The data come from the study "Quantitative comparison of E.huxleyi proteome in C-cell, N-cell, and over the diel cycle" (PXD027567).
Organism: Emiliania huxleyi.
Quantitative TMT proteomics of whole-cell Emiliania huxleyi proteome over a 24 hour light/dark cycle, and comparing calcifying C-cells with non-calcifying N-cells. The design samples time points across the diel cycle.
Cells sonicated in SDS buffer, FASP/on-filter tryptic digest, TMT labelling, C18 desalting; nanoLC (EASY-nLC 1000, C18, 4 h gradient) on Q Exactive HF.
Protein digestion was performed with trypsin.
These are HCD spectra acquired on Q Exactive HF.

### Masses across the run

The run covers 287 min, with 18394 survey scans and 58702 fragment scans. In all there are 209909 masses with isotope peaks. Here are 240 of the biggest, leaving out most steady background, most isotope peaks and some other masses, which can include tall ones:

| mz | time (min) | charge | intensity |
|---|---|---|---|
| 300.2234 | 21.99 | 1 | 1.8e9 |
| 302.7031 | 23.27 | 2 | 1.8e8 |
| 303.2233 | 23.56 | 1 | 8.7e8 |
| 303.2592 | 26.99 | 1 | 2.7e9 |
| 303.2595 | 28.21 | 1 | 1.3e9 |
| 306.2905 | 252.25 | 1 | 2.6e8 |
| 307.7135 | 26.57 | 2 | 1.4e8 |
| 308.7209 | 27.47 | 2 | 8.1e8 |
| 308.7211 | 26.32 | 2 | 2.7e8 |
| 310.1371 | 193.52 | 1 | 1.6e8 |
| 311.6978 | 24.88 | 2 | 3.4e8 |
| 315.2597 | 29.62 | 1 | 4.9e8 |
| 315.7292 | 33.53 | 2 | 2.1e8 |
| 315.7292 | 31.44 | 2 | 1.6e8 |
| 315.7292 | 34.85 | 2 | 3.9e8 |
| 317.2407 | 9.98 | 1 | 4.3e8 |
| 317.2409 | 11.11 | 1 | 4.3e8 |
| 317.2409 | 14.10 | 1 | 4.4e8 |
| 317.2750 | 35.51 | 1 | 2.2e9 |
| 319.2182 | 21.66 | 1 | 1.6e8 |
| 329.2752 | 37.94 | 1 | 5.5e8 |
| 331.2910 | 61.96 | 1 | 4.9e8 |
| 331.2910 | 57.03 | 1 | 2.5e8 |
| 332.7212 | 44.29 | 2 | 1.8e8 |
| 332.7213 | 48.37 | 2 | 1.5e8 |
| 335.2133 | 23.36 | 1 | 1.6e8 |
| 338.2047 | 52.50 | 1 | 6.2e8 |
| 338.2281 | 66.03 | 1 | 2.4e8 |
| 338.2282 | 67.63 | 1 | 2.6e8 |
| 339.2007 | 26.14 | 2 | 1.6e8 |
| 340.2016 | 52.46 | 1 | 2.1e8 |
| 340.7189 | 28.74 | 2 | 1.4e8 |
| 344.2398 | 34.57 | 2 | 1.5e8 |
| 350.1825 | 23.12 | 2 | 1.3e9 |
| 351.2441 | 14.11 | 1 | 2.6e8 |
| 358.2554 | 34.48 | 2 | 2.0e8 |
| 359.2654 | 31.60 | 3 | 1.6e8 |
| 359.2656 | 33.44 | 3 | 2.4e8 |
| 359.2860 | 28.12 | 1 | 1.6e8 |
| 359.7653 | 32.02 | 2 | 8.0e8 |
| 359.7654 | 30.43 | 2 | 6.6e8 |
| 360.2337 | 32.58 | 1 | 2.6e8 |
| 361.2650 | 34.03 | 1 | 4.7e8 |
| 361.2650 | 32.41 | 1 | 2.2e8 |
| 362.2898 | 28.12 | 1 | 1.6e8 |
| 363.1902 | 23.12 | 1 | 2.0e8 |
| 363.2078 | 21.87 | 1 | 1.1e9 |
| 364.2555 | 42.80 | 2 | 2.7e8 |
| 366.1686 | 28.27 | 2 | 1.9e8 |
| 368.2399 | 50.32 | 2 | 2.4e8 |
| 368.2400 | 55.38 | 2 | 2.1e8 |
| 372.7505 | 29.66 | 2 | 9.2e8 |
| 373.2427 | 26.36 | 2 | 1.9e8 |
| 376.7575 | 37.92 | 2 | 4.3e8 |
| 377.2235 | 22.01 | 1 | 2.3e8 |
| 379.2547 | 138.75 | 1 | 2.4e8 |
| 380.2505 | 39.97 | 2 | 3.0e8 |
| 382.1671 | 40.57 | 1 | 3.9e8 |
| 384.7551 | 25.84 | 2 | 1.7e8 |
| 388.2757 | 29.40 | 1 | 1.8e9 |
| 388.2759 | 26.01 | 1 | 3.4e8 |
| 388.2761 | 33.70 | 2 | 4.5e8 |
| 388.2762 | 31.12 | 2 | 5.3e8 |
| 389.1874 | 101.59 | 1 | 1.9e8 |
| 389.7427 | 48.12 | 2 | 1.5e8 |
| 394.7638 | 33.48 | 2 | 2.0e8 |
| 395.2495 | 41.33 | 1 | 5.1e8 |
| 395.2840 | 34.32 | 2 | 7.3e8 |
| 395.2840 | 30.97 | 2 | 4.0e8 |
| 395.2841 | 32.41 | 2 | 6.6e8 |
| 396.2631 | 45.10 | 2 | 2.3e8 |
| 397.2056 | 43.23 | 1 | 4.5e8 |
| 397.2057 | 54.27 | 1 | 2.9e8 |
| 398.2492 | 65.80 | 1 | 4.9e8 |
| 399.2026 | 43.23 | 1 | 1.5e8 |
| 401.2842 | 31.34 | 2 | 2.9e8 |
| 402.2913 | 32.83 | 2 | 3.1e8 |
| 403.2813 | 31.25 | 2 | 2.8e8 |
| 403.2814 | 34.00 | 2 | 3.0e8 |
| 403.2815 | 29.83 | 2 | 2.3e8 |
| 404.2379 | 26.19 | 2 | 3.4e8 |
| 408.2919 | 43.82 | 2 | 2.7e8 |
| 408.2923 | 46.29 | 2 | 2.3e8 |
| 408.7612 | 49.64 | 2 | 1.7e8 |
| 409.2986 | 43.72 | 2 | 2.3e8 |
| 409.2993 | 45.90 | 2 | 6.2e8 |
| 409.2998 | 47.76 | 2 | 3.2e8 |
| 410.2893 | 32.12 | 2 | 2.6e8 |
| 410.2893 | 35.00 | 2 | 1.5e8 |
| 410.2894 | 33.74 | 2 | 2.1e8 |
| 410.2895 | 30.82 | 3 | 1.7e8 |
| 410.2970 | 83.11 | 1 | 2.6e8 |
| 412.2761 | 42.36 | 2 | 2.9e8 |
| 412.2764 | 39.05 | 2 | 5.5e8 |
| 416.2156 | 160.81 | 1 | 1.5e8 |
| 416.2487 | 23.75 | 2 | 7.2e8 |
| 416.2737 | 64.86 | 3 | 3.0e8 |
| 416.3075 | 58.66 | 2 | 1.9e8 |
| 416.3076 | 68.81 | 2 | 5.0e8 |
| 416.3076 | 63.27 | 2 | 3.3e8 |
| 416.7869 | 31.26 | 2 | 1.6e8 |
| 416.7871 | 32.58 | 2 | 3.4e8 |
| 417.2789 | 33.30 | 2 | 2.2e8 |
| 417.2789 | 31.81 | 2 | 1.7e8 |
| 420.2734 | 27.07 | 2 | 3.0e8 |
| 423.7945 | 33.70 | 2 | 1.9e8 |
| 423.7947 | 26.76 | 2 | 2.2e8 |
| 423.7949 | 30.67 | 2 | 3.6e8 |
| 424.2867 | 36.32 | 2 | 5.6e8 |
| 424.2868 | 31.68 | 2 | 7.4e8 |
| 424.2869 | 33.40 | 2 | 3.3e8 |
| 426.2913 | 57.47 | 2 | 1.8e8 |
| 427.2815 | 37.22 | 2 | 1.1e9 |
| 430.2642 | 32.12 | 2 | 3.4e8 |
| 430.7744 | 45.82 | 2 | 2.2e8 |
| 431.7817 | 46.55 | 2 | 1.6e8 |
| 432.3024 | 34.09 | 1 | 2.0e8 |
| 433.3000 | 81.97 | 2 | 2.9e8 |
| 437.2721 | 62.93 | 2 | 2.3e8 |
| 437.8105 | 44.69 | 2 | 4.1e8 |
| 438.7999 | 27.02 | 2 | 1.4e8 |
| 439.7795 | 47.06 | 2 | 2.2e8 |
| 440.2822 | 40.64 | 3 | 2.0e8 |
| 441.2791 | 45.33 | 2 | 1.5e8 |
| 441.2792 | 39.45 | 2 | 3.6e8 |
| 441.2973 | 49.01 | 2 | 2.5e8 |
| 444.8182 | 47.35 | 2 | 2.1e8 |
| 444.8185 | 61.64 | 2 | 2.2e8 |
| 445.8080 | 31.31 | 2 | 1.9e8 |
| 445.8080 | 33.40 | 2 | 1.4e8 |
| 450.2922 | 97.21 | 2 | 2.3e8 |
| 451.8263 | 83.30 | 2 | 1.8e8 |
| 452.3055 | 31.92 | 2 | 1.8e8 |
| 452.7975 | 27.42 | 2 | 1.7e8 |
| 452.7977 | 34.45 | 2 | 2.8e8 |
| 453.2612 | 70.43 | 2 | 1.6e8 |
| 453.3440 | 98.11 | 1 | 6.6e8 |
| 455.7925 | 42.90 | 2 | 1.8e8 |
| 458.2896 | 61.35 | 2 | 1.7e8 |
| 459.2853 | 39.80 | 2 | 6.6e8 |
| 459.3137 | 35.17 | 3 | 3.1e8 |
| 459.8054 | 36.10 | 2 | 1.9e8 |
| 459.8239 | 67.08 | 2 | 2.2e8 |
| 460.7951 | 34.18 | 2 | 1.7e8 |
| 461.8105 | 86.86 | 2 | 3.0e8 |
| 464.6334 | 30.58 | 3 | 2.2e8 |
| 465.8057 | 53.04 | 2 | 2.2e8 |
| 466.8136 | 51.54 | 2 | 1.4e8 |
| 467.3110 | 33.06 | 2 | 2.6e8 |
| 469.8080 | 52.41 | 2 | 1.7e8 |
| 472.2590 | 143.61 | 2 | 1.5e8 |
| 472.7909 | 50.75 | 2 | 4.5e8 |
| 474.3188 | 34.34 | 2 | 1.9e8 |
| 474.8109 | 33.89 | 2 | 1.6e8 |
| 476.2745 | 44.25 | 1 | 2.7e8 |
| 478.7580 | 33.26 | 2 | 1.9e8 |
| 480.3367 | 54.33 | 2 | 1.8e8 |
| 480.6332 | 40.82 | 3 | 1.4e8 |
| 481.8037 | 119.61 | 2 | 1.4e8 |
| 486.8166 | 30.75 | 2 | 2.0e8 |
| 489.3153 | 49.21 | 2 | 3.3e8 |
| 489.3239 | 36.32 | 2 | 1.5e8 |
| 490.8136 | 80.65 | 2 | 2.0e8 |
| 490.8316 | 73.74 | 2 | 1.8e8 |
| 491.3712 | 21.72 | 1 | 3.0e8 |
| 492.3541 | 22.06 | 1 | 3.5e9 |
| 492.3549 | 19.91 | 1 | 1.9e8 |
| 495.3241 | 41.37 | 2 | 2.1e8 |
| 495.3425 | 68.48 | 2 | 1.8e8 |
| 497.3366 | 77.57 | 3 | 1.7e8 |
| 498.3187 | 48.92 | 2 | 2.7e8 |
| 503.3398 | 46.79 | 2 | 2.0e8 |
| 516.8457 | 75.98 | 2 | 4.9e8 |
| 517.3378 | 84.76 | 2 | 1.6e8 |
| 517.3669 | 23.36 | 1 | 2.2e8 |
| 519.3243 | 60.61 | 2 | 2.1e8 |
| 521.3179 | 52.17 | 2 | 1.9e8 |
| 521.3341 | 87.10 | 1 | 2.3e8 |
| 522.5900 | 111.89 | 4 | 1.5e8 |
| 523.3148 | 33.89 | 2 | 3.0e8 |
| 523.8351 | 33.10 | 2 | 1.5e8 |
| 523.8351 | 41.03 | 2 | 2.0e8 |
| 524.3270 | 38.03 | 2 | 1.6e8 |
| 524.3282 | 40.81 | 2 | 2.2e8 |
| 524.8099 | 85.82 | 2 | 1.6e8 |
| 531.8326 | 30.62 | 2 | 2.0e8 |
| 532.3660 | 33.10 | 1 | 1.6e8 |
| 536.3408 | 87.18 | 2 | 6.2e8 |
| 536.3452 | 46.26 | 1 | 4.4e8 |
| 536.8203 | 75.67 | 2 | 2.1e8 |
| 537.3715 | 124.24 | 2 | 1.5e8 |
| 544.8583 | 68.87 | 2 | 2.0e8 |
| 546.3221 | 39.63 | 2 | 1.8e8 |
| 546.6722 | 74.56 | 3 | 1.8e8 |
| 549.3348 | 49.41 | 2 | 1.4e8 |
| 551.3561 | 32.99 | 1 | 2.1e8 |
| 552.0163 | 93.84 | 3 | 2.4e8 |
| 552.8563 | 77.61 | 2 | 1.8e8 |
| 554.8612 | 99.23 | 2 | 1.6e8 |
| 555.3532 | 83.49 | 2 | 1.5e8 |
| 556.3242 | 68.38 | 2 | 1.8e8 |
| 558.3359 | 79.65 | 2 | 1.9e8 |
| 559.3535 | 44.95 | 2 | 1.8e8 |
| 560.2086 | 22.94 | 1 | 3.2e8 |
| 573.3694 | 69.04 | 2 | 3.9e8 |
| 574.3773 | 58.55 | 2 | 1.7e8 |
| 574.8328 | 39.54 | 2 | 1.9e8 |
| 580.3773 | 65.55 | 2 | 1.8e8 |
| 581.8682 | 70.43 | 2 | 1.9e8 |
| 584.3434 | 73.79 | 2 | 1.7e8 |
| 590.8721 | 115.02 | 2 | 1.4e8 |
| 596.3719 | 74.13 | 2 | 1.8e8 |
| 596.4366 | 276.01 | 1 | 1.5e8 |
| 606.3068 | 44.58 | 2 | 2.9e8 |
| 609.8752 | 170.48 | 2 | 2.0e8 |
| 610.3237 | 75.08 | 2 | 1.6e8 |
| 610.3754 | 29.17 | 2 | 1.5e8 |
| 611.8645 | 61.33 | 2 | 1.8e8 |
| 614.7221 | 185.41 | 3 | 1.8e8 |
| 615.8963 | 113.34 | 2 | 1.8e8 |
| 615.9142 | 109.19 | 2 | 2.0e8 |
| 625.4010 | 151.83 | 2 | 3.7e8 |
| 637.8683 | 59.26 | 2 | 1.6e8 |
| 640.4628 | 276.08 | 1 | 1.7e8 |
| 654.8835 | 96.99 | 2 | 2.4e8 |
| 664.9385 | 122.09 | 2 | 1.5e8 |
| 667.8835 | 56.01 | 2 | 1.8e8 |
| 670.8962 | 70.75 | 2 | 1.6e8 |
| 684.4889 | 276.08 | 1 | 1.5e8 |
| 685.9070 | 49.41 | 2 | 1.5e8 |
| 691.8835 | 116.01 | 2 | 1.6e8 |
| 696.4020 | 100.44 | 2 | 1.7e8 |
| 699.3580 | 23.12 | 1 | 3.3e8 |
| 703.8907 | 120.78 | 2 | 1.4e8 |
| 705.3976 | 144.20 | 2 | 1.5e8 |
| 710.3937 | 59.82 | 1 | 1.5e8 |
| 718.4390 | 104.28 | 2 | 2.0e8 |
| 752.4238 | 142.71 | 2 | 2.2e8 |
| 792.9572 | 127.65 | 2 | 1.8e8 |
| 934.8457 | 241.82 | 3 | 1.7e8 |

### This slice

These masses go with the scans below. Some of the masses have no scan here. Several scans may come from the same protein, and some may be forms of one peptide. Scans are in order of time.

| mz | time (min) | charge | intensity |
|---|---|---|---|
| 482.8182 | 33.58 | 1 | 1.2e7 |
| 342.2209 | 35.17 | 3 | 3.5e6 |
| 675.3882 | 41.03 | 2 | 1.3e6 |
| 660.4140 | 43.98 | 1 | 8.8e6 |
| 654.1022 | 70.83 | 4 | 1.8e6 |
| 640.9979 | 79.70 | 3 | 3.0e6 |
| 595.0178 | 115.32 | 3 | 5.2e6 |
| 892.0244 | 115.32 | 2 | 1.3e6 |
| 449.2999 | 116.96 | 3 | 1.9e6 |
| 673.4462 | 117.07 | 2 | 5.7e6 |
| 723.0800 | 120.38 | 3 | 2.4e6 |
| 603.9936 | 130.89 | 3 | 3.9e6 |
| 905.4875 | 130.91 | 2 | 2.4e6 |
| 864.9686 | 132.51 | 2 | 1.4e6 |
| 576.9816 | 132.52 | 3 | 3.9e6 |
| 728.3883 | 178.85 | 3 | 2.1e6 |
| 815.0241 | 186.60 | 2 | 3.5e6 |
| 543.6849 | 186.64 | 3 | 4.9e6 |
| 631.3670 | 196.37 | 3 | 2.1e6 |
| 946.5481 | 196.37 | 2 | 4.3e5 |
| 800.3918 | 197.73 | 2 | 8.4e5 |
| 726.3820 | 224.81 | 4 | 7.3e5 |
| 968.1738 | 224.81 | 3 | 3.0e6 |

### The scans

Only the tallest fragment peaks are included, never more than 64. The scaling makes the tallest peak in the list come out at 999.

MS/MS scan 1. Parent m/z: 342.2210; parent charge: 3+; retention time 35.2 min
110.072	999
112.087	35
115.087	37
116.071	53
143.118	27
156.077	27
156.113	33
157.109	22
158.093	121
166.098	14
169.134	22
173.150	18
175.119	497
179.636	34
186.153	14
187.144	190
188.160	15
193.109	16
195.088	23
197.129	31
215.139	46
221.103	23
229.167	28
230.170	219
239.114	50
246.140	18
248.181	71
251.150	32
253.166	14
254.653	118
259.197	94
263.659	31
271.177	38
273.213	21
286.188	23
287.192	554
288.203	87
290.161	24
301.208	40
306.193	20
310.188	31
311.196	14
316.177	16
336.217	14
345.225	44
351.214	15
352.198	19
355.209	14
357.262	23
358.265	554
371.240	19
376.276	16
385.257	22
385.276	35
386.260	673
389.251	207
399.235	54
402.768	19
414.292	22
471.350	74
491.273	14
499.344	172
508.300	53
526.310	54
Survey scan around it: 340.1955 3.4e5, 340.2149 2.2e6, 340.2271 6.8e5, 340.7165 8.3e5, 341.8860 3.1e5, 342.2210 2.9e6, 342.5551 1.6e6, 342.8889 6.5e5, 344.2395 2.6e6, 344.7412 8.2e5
Assignment: (tmt)-GVLHTLR
Conf.: probable
Source protein: methionine synthase (EHUX00137_LOCUS31863, A0A7S3WRV9)
Matched peaks: 110.07 (imm. H); 112.09 (imm. R-NH3); 157.11 (y1-H2O); 158.09 (y1-NH3); 175.12 (y1); 187.14 (internal TL-CO); 197.13 (internal TL-H2O); 215.14 (internal TL); 221.10 (internal HT-H2O); 230.17 (tag ion); 239.11 (internal HT); 251.15 (internal LH); 254.65 (y4-H2O++); 259.20 (a1); 263.66 (y4++); 271.18 (y2-NH3); 287.19 (b1); 288.20 (y2); 311.20 (y5-H2O++); 336.22 (precursor-H2O+++); 352.20 (internal LHT); 358.27 (a2); 371.24 (y3-H2O); 386.26 (b2); 389.25 (y3); 471.35 (a3); 499.34 (b3); 508.30 (y4-H2O); 526.31 (y4)

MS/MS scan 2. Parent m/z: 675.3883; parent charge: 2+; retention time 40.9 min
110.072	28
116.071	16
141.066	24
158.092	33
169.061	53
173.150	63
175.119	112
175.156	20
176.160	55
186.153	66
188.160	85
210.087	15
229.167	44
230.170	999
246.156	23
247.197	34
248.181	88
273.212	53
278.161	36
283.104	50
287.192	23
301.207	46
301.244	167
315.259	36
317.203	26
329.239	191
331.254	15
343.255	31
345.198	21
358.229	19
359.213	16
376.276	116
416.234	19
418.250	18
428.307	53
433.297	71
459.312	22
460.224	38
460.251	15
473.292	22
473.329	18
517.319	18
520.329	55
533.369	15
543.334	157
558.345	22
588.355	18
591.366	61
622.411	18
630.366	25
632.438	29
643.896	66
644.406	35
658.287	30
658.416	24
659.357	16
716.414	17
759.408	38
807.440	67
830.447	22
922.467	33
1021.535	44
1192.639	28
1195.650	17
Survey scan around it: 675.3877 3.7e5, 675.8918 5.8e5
Assignment: (tmt)-VVDSEASGK(tmt)
Conf.: confident
Source protein: 3'(2'),5'-bisphosphate nucleotidase (EMIHUDRAFT_453976, R1D5W2)
Matched peaks: 230.17 (tag ion); 301.24 (a1); 329.24 (b1); 376.28 (y1); 428.31 (b2); 433.30 (y2); 520.33 (y3); 543.33 (b3); 591.37 (y4); 630.37 (b4); 759.41 (b5); 807.44 (y6); 830.45 (b6); 922.47 (y7); 1021.54 (y8)

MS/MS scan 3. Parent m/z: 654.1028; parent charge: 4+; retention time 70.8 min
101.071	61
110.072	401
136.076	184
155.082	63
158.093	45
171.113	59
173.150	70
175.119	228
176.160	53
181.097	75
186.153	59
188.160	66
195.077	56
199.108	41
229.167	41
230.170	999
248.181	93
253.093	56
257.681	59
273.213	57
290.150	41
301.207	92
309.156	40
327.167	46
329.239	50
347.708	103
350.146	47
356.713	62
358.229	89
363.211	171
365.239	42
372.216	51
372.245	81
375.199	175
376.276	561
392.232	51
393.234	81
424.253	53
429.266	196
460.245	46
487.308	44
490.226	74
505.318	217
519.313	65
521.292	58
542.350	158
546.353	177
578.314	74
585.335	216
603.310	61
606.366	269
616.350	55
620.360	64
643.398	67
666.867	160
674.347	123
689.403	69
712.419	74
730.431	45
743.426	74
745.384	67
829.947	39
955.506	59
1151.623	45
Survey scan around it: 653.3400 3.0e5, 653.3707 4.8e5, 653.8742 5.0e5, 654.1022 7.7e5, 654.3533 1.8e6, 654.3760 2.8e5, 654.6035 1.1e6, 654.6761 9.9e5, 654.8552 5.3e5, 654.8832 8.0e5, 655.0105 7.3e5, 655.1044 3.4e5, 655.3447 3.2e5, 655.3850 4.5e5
Assignment: (tmt)-YQGIRPAPGYPTQPDHTEK(tmt)
Conf.: confident
Source protein: methionine synthase (EHUX00137_LOCUS31863, A0A7S3WRV9)
Matched peaks: 101.07 (imm. Q); 110.07 (imm. H); 136.08 (imm. Y); 230.17 (tag ion); 309.16 (internal PTQ-H2O); 327.17 (internal PTQ); 350.15 (internal PDH); 363.21 (y4-H2O++); 365.24 (a1); 372.22 (y4++); 376.28 (y1); 393.23 (b1); 424.25 (b5++); 487.31 (y2-H2O); 505.32 (y2); 521.29 (b2); 578.31 (b3); 585.34 (b9++); 606.37 (y3); 666.87 (b10++); 743.43 (y4); 829.95 (b13++); 955.51 (y6)

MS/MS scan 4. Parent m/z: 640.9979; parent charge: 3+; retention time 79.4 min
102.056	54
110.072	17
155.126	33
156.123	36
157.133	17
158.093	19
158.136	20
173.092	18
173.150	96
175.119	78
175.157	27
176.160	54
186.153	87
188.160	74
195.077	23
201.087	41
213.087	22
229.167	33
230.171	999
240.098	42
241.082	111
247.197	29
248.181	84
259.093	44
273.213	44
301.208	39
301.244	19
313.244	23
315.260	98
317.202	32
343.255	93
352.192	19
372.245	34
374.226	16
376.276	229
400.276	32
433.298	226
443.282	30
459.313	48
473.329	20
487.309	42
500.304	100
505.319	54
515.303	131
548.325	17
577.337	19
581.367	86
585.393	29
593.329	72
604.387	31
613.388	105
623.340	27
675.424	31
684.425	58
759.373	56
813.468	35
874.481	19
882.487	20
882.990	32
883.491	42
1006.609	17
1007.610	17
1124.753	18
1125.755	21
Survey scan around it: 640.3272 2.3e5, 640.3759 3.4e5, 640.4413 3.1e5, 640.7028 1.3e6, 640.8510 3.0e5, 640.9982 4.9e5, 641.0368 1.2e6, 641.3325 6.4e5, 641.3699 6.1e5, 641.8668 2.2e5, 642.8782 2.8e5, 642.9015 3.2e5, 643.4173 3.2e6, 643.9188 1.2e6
Assignment: (tmt)-AAAGLAEEEEQC(cam)GK(tmt)
Conf.: confident
Source protein: methionine synthase (EHUX00137_LOCUS31863, A0A7S3WRV9)
Matched peaks: 102.06 (imm. E); 230.17 (tag ion); 273.21 (a1); 301.21 (b1); 372.25 (b2); 376.28 (y1); 433.30 (y2); 443.28 (b3); 500.30 (b4); 585.39 (a5); 593.33 (y3); 613.39 (b5); 684.43 (b6); 813.47 (b7)
Likely also present: (tmt)-IGDEDK(tmt)EAVEK(tmt) (3+), giving 400.28 (b2); 505.32 (y2); 515.30 (b3); 604.39 (y3); 675.42 (y4); 759.37 (b5)

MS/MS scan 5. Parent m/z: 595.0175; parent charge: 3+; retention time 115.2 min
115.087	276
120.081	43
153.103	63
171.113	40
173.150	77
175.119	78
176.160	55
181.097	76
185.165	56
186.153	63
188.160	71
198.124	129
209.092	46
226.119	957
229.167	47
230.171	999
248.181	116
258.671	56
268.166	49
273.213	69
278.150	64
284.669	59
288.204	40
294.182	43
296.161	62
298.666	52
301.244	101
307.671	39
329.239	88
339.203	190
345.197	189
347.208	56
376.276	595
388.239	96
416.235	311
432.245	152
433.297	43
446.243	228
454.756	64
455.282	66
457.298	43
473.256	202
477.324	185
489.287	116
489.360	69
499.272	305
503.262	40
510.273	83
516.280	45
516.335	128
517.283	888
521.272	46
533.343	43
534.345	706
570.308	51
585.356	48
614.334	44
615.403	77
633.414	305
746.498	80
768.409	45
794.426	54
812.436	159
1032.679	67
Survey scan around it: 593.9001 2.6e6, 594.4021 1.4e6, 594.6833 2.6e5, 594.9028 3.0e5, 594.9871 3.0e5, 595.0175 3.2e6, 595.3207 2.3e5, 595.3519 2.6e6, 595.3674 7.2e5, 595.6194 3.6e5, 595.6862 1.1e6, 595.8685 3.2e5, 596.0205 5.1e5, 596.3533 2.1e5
Assignment: (tmt)-DATPPTPQLVGTK(tmt)
Conf.: confident
Source protein: methionine synthase (EHUX00137_LOCUS31863, A0A7S3WRV9)
Matched peaks: 198.12 (internal PQ-CO); 226.12 (internal PQ); 230.17 (tag ion); 258.67 (y3-H2O++); 278.15 (internal TPP-H2O); 296.16 (internal TPP); 339.20 (internal PQL); 345.20 (b1); 376.28 (y1); 388.24 (a2); 416.24 (b2); 477.32 (y2); 489.29 (a3); 499.27 (b3-H2O); 516.34 (y3-H2O); 517.28 (b3); 521.27 (internal PPTPQ); 534.35 (y3); 585.36 (y9++); 614.33 (b4); 615.40 (y4-H2O); 633.41 (y4); 746.50 (y5); 794.43 (b6-H2O); 812.44 (b6)

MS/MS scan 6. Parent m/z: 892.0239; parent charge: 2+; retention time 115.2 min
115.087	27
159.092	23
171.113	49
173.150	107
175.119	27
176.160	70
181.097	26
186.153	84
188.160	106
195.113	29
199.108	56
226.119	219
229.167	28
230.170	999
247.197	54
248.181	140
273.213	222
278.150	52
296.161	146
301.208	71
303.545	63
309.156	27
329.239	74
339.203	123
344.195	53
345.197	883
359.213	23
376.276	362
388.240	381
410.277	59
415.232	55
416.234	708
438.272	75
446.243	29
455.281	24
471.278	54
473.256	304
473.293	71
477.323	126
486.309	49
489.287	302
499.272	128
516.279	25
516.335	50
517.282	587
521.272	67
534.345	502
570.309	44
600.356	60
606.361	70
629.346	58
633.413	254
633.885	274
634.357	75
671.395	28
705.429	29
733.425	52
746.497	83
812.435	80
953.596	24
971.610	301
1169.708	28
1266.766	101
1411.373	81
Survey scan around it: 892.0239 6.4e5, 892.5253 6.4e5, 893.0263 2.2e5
The same neutral mass as scan 5, in a different charge state and at about the same time. The peaks in common include that scan's b2, b3, b6, y1, y2, y3, y4 and y5.
Assignment: (tmt)-DATPPTPQLVGTK(tmt)
Conf.: confident
Source protein: methionine synthase (EHUX00137_LOCUS31863, A0A7S3WRV9)
Matched peaks: 171.11 (internal TP-CO); 181.10 (internal TP-H2O); 195.11 (internal PP); 199.11 (internal TP); 226.12 (internal PQ); 230.17 (tag ion); 278.15 (internal TPP-H2O); 296.16 (internal TPP); 339.20 (internal PQL); 345.20 (b1); 376.28 (y1); 388.24 (a2); 416.23 (b2); 438.27 (internal PQLV); 477.32 (y2); 486.31 (y7++); 489.29 (a3); 499.27 (b3-H2O); 516.34 (y3-H2O); 517.28 (b3); 521.27 (internal PPTPQ); 534.35 (y3); 633.41 (y4); 633.89 (y10++); 634.36 (internal PPTPQL); 746.50 (y5); 812.44 (b6); 953.60 (y7-H2O); 971.61 (y7); 1169.71 (y9); 1266.77 (y10)

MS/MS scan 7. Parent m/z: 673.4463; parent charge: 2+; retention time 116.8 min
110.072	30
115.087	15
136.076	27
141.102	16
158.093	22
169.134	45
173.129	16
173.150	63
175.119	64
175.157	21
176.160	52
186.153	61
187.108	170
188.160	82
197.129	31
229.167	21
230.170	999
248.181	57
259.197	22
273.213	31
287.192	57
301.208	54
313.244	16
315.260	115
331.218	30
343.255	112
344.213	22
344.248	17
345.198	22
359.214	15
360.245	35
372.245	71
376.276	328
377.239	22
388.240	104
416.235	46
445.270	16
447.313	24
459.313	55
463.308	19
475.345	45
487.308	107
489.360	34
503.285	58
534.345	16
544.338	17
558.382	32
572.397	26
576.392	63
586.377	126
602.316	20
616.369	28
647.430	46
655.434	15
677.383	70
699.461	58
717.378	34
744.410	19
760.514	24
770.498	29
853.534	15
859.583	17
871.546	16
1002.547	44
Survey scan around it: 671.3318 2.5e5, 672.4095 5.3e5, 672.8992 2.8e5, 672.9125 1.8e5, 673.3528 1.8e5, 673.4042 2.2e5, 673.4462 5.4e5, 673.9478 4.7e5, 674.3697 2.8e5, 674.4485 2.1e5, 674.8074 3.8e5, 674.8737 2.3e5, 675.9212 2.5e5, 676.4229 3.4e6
Assignment: (tmt)-GTVVLATVK(tmt)
Conf.: confident
Source protein: methionine synthase (EHUX00137_LOCUS31863, A0A7S3WRV9)
Matched peaks: 230.17 (tag ion); 259.20 (a1); 287.19 (b1); 360.25 (a2); 372.25 (y5-NH3++); 376.28 (y1); 388.24 (b2); 459.31 (a3); 475.35 (y2); 487.31 (b3); 558.38 (y3-H2O); 576.39 (y3); 586.38 (b4); 647.43 (y4); 699.46 (b5); 760.51 (y5); 770.50 (b6); 853.53 (b7-H2O); 859.58 (y6); 871.55 (b7)

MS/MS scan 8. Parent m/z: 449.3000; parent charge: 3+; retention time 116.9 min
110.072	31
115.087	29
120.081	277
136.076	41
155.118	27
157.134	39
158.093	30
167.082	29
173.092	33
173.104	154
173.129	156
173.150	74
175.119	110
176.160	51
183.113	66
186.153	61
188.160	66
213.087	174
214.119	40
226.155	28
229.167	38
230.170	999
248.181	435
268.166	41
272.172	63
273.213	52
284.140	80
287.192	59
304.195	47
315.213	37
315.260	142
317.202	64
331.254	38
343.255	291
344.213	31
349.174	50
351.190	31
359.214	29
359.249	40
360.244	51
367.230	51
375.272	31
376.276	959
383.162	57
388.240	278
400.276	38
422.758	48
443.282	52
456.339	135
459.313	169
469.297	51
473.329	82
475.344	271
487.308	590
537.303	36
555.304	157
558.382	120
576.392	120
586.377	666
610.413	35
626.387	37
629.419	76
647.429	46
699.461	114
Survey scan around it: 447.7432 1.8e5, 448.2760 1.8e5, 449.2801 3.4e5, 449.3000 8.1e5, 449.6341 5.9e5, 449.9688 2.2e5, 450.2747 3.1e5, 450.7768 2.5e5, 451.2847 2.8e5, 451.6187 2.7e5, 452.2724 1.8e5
The same neutral mass as scan 7, at another charge and at about the same time. Shared peaks include that scan's b2, b3, b4, b5, y1, y2, y3 and y4.
Assignment: (tmt)-GTVVLATVK(tmt)
Conf.: confident
Source protein: methionine synthase (EHUX00137_LOCUS31863, A0A7S3WRV9)
Matched peaks: 173.09 (internal AT); 230.17 (tag ion); 287.19 (b1); 315.21 (y4-H2O++); 359.25 (y1-NH3); 360.24 (a2); 376.28 (y1); 388.24 (b2); 459.31 (a3); 469.30 (b3-H2O); 475.34 (y2); 487.31 (b3); 558.38 (y3-H2O); 576.39 (y3); 586.38 (b4); 629.42 (y4-H2O); 647.43 (y4); 699.46 (b5)

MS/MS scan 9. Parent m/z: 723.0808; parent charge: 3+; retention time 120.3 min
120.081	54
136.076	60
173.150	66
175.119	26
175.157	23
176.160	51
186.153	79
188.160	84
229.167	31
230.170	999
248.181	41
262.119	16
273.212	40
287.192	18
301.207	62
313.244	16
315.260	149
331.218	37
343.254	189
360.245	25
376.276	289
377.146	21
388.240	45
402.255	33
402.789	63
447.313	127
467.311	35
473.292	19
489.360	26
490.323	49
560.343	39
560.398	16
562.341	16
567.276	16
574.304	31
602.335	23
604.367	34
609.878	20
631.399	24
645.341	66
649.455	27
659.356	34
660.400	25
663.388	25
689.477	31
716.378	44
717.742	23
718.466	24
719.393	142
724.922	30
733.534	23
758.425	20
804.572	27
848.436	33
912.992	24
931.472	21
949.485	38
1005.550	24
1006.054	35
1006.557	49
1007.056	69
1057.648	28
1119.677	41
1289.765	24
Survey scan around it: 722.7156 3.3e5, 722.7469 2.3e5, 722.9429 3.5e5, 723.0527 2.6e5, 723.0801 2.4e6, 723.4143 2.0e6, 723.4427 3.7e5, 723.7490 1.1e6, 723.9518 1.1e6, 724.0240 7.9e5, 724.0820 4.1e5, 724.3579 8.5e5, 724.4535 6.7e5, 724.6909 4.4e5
Assignment: (tmt)-IFNDETVGEEAK(tmt)K(tmt)
Conf.: confident
Source protein: methionine synthase (EHUX00137_LOCUS31863, A0A7S3WRV9)
Matched peaks: 120.08 (imm. F); 230.17 (tag ion); 315.26 (a1); 343.25 (b1); 376.28 (y1); 377.15 (internal FND); 402.79 (y3++); 467.31 (y4++); 490.32 (b2); 560.34 (y6++); 604.37 (b3); 609.88 (y7++); 660.40 (y8++); 719.39 (b4); 724.92 (y9++); 733.53 (y2); 804.57 (y3); 848.44 (b5); 912.99 (y12++); 931.47 (b6-H2O); 949.49 (b6); 1119.68 (y6)

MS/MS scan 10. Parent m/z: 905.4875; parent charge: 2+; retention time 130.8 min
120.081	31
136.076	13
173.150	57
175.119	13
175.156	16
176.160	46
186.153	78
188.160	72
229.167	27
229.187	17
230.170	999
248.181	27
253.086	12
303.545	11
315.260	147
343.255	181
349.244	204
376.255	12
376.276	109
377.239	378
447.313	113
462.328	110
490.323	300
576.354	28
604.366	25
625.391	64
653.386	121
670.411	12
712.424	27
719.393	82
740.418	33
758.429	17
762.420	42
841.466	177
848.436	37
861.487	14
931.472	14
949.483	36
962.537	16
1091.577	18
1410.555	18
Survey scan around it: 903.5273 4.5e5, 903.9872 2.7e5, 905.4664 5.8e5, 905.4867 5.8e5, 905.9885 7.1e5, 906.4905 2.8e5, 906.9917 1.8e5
Relative to scan 9, the neutral mass is about 357.26 Da lighter. Recurring here: that scan's b1, b2, b3, b4, b5, b6 and y1. Moved by the same mass: scan 9's y3 to 447.31 (y2 here), y6 to 762.42 (y5 here).
Assignment: (tmt)-IFNDETVGEEAK(tmt)
Conf.: confident
Source protein: methionine synthase (EHUX00137_LOCUS31863, A0A7S3WRV9)
Matched peaks: 120.08 (imm. F); 230.17 (tag ion); 315.26 (a1); 343.26 (b1); 376.28 (y1); 447.31 (y2); 462.33 (a2); 490.32 (b2); 576.35 (y3); 604.37 (b3); 719.39 (b4); 762.42 (y5); 848.44 (b5); 861.49 (y6); 931.47 (b6-H2O); 949.48 (b6); 962.54 (y7); 1091.58 (y8)

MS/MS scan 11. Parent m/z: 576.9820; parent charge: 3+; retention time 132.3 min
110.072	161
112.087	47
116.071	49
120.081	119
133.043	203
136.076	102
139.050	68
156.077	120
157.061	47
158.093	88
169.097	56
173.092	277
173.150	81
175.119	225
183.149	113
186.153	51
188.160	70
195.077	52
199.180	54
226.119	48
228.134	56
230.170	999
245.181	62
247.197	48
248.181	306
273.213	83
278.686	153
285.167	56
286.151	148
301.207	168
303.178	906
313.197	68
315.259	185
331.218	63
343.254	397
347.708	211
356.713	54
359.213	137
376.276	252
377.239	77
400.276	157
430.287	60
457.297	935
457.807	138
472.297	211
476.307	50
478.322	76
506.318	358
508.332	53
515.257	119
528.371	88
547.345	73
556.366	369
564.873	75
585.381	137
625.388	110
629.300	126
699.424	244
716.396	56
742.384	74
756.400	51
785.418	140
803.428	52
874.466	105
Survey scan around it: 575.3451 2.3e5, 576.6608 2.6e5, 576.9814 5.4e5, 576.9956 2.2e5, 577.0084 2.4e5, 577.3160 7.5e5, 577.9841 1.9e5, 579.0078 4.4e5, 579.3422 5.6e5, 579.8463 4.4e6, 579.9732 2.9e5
Assignment: (tmt)-AVGVC(cam)SALLNPDQR
Conf.: confident
Source protein: methionine synthase (EHUX00137_LOCUS31863, A0A7S3WRV9)
Matched peaks: 112.09 (imm. R-NH3); 133.04 (imm. C(cam)); 158.09 (y1-NH3); 175.12 (y1); 230.17 (tag ion); 273.21 (a1); 285.17 (y2-H2O); 286.15 (y2-NH3); 301.21 (b1); 303.18 (y2); 400.28 (b2); 457.30 (b3); 515.26 (y4); 528.37 (a4); 556.37 (b4); 629.30 (y5); 716.40 (b5); 742.38 (y6); 785.42 (b6-H2O); 803.43 (b6); 874.47 (b7)

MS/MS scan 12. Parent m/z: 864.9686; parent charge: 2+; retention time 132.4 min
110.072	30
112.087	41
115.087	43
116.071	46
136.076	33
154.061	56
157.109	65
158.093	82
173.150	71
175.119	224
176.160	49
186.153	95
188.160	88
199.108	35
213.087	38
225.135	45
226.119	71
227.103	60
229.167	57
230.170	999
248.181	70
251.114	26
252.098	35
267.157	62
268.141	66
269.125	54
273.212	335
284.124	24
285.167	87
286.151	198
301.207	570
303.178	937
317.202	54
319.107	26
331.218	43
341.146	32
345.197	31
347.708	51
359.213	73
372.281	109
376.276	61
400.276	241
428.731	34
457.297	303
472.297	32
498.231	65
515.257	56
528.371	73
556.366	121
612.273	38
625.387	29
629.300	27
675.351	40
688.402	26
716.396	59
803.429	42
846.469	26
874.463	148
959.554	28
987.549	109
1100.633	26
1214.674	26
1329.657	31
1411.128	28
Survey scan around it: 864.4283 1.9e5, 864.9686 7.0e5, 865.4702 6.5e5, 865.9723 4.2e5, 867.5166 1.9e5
Same neutral mass as scan 11, at another charge and at about the same time. Shared peaks include that scan's b4, b5, b6, b7, y1, y2, y4 and y5.
Assignment: (tmt)-AVGVC(cam)SALLNPDQR
Conf.: confident
Source protein: methionine synthase (EHUX00137_LOCUS31863, A0A7S3WRV9)
Matched peaks: 112.09 (imm. R-NH3); 157.11 (y1-H2O); 158.09 (y1-NH3); 175.12 (y1); 213.09 (internal PD); 230.17 (tag ion); 273.21 (a1); 285.17 (y2-H2O); 286.15 (y2-NH3); 301.21 (b1); 303.18 (y2); 319.11 (internal C(cam)SA); 341.15 (internal PDQ); 372.28 (a2); 400.28 (b2); 457.30 (b3); 498.23 (y4-NH3); 515.26 (y4); 528.37 (a4); 556.37 (b4); 612.27 (y5-NH3); 629.30 (y5); 688.40 (a5); 716.40 (b5); 803.43 (b6); 846.47 (a7); 874.46 (b7); 959.55 (a8); 987.55 (b8); 1100.63 (b9); 1214.67 (b10); 1329.66 (y12)

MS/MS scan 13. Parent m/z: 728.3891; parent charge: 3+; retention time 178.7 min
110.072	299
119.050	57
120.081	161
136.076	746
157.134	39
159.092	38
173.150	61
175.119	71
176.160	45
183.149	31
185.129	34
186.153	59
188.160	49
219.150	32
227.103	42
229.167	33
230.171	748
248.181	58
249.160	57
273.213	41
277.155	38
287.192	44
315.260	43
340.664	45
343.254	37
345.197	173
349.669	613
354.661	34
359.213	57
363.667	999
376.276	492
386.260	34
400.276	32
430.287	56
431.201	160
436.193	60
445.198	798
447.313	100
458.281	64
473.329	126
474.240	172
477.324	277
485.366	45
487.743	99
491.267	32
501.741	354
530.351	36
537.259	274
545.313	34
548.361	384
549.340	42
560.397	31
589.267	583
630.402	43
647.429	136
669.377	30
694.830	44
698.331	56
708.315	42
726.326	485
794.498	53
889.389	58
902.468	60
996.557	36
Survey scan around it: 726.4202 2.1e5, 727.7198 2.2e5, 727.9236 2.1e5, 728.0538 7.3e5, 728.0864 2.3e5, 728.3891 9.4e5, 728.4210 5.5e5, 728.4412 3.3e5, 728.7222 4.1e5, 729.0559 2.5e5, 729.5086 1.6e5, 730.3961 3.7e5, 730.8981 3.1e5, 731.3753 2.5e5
Assignment: (tmt)-EDDHYLALSDFVATK(tmt) picked at isotope +1
Conf.: confident
Source protein: methionine synthase (EHUX00137_LOCUS31863, A0A7S3WRV9)
Matched peaks: 110.07 (imm. H); 120.08 (imm. F); 136.08 (imm. Y); 157.13 (internal LA-CO); 185.13 (internal LA); 230.17 (tag ion); 249.16 (internal YL-CO); 277.16 (internal YL); 354.66 (b4-H2O++); 359.21 (b1); 363.67 (b4++); 376.28 (y1); 436.19 (b5-H2O++); 445.20 (b5++); 474.24 (b2); 477.32 (y2); 501.74 (b6++); 530.35 (y3-H2O); 537.26 (b7++); 548.36 (y3); 589.27 (b3); 630.40 (y4-NH3); 647.43 (y4); 694.83 (b10++); 698.33 (a4); 708.32 (b4-H2O); 726.33 (b4); 794.50 (y5); 889.39 (b5); 996.56 (y7)

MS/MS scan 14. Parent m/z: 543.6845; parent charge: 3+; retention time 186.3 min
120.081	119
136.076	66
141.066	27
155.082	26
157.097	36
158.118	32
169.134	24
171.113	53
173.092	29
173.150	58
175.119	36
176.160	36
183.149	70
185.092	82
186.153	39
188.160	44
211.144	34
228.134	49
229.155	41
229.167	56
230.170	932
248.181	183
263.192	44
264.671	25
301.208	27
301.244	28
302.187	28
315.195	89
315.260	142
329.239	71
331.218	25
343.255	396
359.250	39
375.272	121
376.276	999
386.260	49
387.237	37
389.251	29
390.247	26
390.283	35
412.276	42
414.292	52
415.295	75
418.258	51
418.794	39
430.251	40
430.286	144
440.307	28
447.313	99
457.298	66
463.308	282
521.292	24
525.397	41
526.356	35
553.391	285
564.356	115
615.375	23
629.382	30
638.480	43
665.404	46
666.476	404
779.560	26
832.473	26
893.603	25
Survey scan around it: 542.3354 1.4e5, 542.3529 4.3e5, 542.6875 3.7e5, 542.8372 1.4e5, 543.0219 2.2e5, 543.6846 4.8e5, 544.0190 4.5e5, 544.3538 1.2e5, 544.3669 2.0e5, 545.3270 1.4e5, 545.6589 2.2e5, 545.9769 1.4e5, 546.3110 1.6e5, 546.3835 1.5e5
Assignment: (tmt)-IPLLIGGATTSK(tmt)
Conf.: confident
Source protein: methionine synthase (EHUX00137_LOCUS31863, A0A7S3WRV9)
Matched peaks: 155.08 (internal AT-H2O); 171.11 (internal IG); 173.09 (internal AT); 183.15 (internal PL-CO); 211.14 (internal PL); 228.13 (internal IGG); 230.17 (tag ion); 315.26 (a1); 343.26 (b1); 359.25 (y1-NH3); 376.28 (y1); 440.31 (b2); 463.31 (y2); 525.40 (a3); 553.39 (b3); 564.36 (y3); 638.48 (a4); 665.40 (y4); 666.48 (b4); 779.56 (b5); 832.47 (y7-H2O); 893.60 (b7)

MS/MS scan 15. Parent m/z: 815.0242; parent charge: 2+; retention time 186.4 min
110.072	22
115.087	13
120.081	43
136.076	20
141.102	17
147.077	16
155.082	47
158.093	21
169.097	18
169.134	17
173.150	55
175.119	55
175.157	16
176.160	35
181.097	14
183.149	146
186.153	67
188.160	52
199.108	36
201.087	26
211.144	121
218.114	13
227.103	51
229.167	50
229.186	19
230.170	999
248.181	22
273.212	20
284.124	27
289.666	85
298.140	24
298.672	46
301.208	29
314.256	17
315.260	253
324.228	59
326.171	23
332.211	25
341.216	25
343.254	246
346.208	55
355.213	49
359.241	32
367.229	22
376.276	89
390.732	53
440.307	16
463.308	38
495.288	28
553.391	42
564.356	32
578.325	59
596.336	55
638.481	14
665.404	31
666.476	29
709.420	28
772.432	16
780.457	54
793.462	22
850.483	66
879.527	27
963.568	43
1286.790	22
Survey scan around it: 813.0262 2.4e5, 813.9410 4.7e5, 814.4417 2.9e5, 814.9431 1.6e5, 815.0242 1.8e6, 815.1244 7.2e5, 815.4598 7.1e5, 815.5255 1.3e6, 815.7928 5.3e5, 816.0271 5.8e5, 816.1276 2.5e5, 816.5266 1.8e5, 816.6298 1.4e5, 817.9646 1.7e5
The same neutral mass as scan 14, at another charge and at about the same time. Recurring here: that scan's b1, b2, b3, b4, y1, y2, y3 and y4.
Assignment: (tmt)-IPLLIGGATTSK(tmt)
Conf.: confident
Source protein: methionine synthase (EHUX00137_LOCUS31863, A0A7S3WRV9)
Matched peaks: 230.17 (tag ion); 315.26 (a1); 324.23 (internal PLL); 341.22 (internal LIGG); 343.25 (b1); 376.28 (y1); 440.31 (b2); 463.31 (y2); 553.39 (b3); 564.36 (y3); 638.48 (a4); 665.40 (y4); 666.48 (b4); 793.46 (y6); 850.48 (y7); 963.57 (y8); 1286.79 (y11)

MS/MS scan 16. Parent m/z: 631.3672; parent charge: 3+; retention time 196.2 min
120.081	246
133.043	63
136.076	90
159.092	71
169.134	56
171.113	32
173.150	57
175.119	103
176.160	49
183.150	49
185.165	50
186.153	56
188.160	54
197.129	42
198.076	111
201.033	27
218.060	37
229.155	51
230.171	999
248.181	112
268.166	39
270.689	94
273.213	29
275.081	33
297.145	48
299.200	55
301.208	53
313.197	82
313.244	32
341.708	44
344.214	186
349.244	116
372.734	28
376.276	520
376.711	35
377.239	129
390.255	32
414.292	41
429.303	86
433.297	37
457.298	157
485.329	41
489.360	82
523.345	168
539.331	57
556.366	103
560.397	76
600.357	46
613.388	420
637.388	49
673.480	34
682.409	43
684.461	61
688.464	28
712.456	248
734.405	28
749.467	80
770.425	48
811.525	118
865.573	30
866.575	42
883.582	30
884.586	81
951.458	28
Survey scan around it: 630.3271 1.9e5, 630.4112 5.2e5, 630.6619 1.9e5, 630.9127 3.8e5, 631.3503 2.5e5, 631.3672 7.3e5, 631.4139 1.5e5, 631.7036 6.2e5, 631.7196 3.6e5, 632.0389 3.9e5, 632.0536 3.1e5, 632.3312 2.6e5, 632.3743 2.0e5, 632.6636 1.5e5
Assignment: (tmt)-NIVGVVLGC(cam)NNFK(tmt)
Conf.: confident
Source protein: methionine synthase (EHUX00137_LOCUS31863, A0A7S3WRV9)
Matched peaks: 120.08 (imm. F); 133.04 (imm. C(cam)); 230.17 (tag ion); 344.21 (b1); 376.28 (y1); 429.30 (a2); 457.30 (b2); 523.35 (y2); 556.37 (b3); 613.39 (b4); 637.39 (y3); 684.46 (a5); 712.46 (b5); 734.41 (y4-NH3); 811.53 (b6); 951.46 (y6-NH3)

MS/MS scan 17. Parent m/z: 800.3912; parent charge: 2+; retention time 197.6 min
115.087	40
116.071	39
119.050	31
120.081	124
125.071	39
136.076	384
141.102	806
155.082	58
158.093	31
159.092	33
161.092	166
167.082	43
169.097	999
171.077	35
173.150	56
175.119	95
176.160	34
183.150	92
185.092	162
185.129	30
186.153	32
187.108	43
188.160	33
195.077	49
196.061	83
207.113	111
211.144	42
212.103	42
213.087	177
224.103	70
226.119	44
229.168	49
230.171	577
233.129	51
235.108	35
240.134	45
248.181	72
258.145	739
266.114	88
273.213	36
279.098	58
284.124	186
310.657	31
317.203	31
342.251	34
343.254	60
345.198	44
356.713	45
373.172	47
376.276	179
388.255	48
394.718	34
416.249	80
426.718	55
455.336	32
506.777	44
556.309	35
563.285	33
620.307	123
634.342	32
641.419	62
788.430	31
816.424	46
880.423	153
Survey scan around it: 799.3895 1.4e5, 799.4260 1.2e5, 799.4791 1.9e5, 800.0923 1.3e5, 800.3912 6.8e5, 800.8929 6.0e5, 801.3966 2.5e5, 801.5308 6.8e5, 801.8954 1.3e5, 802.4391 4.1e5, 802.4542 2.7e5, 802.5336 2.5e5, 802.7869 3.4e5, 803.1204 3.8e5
Assignment: (tmt)-WM(ox)GPYLAYDPAA
Conf.: confident
Source protein: methionine synthase (EHUX00137_LOCUS31863, A0A7S3WRV9)
Matched peaks: 136.08 (imm. Y); 159.09 (imm. W); 161.09 (y2); 230.17 (tag ion); 240.13 (y3-H2O); 258.15 (y3); 284.12 (internal DPA); 373.17 (y4); 388.26 (a1); 416.25 (b1); 556.31 (b3-CH4SO); 563.29 (b2); 620.31 (b3); 816.42 (b5-CH4SO); 880.42 (b5)

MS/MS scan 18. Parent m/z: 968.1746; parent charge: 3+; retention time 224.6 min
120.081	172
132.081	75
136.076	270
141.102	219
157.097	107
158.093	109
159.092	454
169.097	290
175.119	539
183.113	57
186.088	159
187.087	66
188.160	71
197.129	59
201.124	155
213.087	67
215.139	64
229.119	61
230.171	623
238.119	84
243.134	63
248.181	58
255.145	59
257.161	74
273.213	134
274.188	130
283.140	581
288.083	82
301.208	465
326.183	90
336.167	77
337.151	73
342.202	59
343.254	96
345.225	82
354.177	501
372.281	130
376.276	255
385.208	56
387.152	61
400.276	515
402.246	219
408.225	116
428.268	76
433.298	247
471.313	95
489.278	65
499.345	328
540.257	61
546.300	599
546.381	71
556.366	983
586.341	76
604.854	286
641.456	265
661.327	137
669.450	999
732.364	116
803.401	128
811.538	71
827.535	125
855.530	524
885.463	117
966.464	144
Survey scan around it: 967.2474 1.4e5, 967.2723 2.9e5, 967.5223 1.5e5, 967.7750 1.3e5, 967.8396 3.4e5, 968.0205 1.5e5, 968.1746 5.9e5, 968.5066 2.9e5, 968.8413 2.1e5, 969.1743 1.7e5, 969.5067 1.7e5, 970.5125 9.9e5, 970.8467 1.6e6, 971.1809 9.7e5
Assignment: (tmt)-AVVGIWPANAVGDDIEVYAADGSGAVR picked at isotope +1
Conf.: confident
Source protein: methionine synthase (EHUX00137_LOCUS31863, A0A7S3WRV9)
Matched peaks: 136.08 (imm. Y); 141.10 (internal PA-CO); 157.10 (internal VG); 158.09 (y1-NH3); 159.09 (imm. W); 169.10 (internal PA); 175.12 (y1); 186.09 (internal AN); 201.12 (internal DI-CO); 215.14 (internal IE-CO); 229.12 (internal DI); 230.17 (tag ion); 243.13 (internal IE); 257.16 (y2-NH3); 273.21 (a1); 274.19 (y2); 283.14 (internal PAN); 288.08 (internal GDD); 301.21 (b1); 342.20 (internal IEV); 345.23 (y3); 354.18 (internal PANA); 372.28 (a2); 387.15 (internal VGDD); 400.28 (b2); 402.25 (y4); 489.28 (y5); 499.35 (b3); 546.30 (y6); 556.37 (b4); 641.46 (a5); 661.33 (y7); 669.45 (b5); 732.36 (y8); 803.40 (y9); 827.54 (a6); 855.53 (b6); 966.46 (y10)

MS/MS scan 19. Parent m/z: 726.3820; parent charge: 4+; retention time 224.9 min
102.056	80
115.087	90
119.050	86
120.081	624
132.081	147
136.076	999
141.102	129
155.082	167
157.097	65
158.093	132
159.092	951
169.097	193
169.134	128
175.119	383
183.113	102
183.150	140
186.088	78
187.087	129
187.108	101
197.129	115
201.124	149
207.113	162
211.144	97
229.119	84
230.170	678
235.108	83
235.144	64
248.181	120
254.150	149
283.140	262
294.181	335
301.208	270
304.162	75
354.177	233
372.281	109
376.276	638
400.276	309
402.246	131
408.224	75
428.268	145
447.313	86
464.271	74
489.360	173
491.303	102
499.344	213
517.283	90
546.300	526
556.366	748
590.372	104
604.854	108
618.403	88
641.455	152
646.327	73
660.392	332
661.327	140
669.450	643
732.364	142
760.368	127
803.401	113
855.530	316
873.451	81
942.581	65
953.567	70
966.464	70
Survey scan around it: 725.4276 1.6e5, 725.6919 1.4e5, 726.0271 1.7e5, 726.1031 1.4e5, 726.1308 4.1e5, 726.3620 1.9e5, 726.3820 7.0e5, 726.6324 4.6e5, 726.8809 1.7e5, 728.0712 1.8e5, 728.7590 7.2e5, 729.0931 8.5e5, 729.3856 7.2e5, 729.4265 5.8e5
Assignment: (tmt)-AVVGIWPANAVGDDIEVYAADGSGAVR picked at isotope +1
Conf.: confident
Source protein: methionine synthase (EHUX00137_LOCUS31863, A0A7S3WRV9)
Matched peaks: 102.06 (imm. E); 136.08 (imm. Y); 141.10 (internal PA-CO); 157.10 (internal VG); 158.09 (y1-NH3); 159.09 (imm. W); 169.10 (internal PA); 175.12 (y1); 186.09 (internal AN); 201.12 (internal DI-CO); 207.11 (internal YA-CO); 229.12 (internal DI); 230.17 (tag ion); 235.11 (internal YA); 283.14 (internal PAN); 301.21 (b1); 354.18 (internal PANA); 372.28 (a2); 400.28 (b2); 402.25 (y4); 499.34 (b3); 546.30 (y6); 556.37 (b4); 641.46 (a5); 661.33 (y7); 669.45 (b5); 732.36 (y8); 803.40 (y9); 855.53 (b6); 966.46 (y10)

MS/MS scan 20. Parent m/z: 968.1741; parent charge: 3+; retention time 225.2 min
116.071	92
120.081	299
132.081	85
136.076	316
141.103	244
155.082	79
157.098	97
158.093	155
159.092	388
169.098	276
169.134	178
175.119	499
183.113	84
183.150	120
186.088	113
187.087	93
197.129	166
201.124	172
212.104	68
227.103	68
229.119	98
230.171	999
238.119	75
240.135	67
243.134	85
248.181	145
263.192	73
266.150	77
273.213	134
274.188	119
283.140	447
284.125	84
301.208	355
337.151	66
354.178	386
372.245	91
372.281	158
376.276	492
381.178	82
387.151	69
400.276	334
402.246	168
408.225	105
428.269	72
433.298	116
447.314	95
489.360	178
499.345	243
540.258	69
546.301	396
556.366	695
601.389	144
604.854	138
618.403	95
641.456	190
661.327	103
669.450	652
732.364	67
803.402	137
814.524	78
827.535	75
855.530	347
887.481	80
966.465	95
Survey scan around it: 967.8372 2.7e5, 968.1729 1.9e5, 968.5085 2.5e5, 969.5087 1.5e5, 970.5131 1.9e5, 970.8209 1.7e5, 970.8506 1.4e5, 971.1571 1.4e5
Assignment: (tmt)-AVVGIWPANAVGDDIEVYAADGSGAVR picked at isotope +1
Conf.: confident
Source protein: methionine synthase (EHUX00137_LOCUS31863, A0A7S3WRV9)
Matched peaks: 136.08 (imm. Y); 141.10 (internal PA-CO); 157.10 (internal VG); 158.09 (y1-NH3); 159.09 (imm. W); 169.10 (internal PA); 175.12 (y1); 186.09 (internal AN); 201.12 (internal DI-CO); 229.12 (internal DI); 230.17 (tag ion); 243.13 (internal IE); 273.21 (a1); 274.19 (y2); 283.14 (internal PAN); 301.21 (b1); 354.18 (internal PANA); 372.28 (a2); 387.15 (internal VGDD); 400.28 (b2); 402.25 (y4); 499.35 (b3); 546.30 (y6); 556.37 (b4); 641.46 (a5); 661.33 (y7); 669.45 (b5); 732.36 (y8); 803.40 (y9); 827.54 (a6); 855.53 (b6); 966.47 (y10)

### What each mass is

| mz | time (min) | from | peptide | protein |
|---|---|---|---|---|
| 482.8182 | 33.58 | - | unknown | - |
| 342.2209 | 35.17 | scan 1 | (tmt)-GVLHTLR | methionine synthase (A0A7S3WRV9) |
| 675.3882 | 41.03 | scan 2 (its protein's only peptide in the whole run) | (tmt)-VVDSEASGK(tmt) | 3'(2'),5'-bisphosphate nucleotidase (R1D5W2) (rests on one peptide) |
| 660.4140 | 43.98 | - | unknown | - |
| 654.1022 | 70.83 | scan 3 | (tmt)-YQGIRPAPGYPTQPDHTEK(tmt) | methionine synthase (A0A7S3WRV9) |
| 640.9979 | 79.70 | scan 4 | (tmt)-AAAGLAEEEEQC(cam)GK(tmt) | methionine synthase (A0A7S3WRV9) |
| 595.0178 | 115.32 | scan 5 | (tmt)-DATPPTPQLVGTK(tmt) | methionine synthase (A0A7S3WRV9) |
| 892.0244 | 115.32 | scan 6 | (tmt)-DATPPTPQLVGTK(tmt) | methionine synthase (A0A7S3WRV9) |
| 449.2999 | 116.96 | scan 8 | (tmt)-GTVVLATVK(tmt) | methionine synthase (A0A7S3WRV9) |
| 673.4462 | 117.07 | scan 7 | (tmt)-GTVVLATVK(tmt) | methionine synthase (A0A7S3WRV9) |
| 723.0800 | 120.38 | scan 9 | (tmt)-IFNDETVGEEAK(tmt)K(tmt) | methionine synthase (A0A7S3WRV9) |
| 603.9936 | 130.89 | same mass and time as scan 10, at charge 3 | (tmt)-IFNDETVGEEAK(tmt) | methionine synthase (A0A7S3WRV9) |
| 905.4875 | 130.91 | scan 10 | (tmt)-IFNDETVGEEAK(tmt) | methionine synthase (A0A7S3WRV9) |
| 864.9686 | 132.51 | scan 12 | (tmt)-AVGVC(cam)SALLNPDQR | methionine synthase (A0A7S3WRV9) |
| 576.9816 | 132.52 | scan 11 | (tmt)-AVGVC(cam)SALLNPDQR | methionine synthase (A0A7S3WRV9) |
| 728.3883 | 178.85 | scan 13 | (tmt)-EDDHYLALSDFVATK(tmt) picked at isotope +1 | methionine synthase (A0A7S3WRV9) |
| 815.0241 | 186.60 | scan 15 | (tmt)-IPLLIGGATTSK(tmt) | methionine synthase (A0A7S3WRV9) |
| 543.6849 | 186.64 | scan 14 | (tmt)-IPLLIGGATTSK(tmt) | methionine synthase (A0A7S3WRV9) |
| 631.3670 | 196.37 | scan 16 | (tmt)-NIVGVVLGC(cam)NNFK(tmt) | methionine synthase (A0A7S3WRV9) |
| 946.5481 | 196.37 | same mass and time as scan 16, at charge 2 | (tmt)-NIVGVVLGC(cam)NNFK(tmt) | methionine synthase (A0A7S3WRV9) |
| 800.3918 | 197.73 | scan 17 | (tmt)-WM(ox)GPYLAYDPAA | methionine synthase (A0A7S3WRV9) |
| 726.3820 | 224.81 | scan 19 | (tmt)-AVVGIWPANAVGDDIEVYAADGSGAVR picked at isotope +1 | methionine synthase (A0A7S3WRV9) |
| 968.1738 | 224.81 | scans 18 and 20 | (tmt)-AVVGIWPANAVGDDIEVYAADGSGAVR picked at isotope +1 | methionine synthase (A0A7S3WRV9) |

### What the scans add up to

- Scans 1, 3, 4, 5, 6, 7, 8, 9, 10, 11, 12, 13, 14, 15, 16, 17, 18, 19 and 20: 13 peptides of methionine synthase (EHUX00137_LOCUS31863, A0A7S3WRV9). These scans cover residues 834-856, 865-877, 929-940, 964-977, 1022-1034, 1071-1083, 1105-1138, 1144-1158, 1238-1256 and 1325-1336 of its 1336 residues.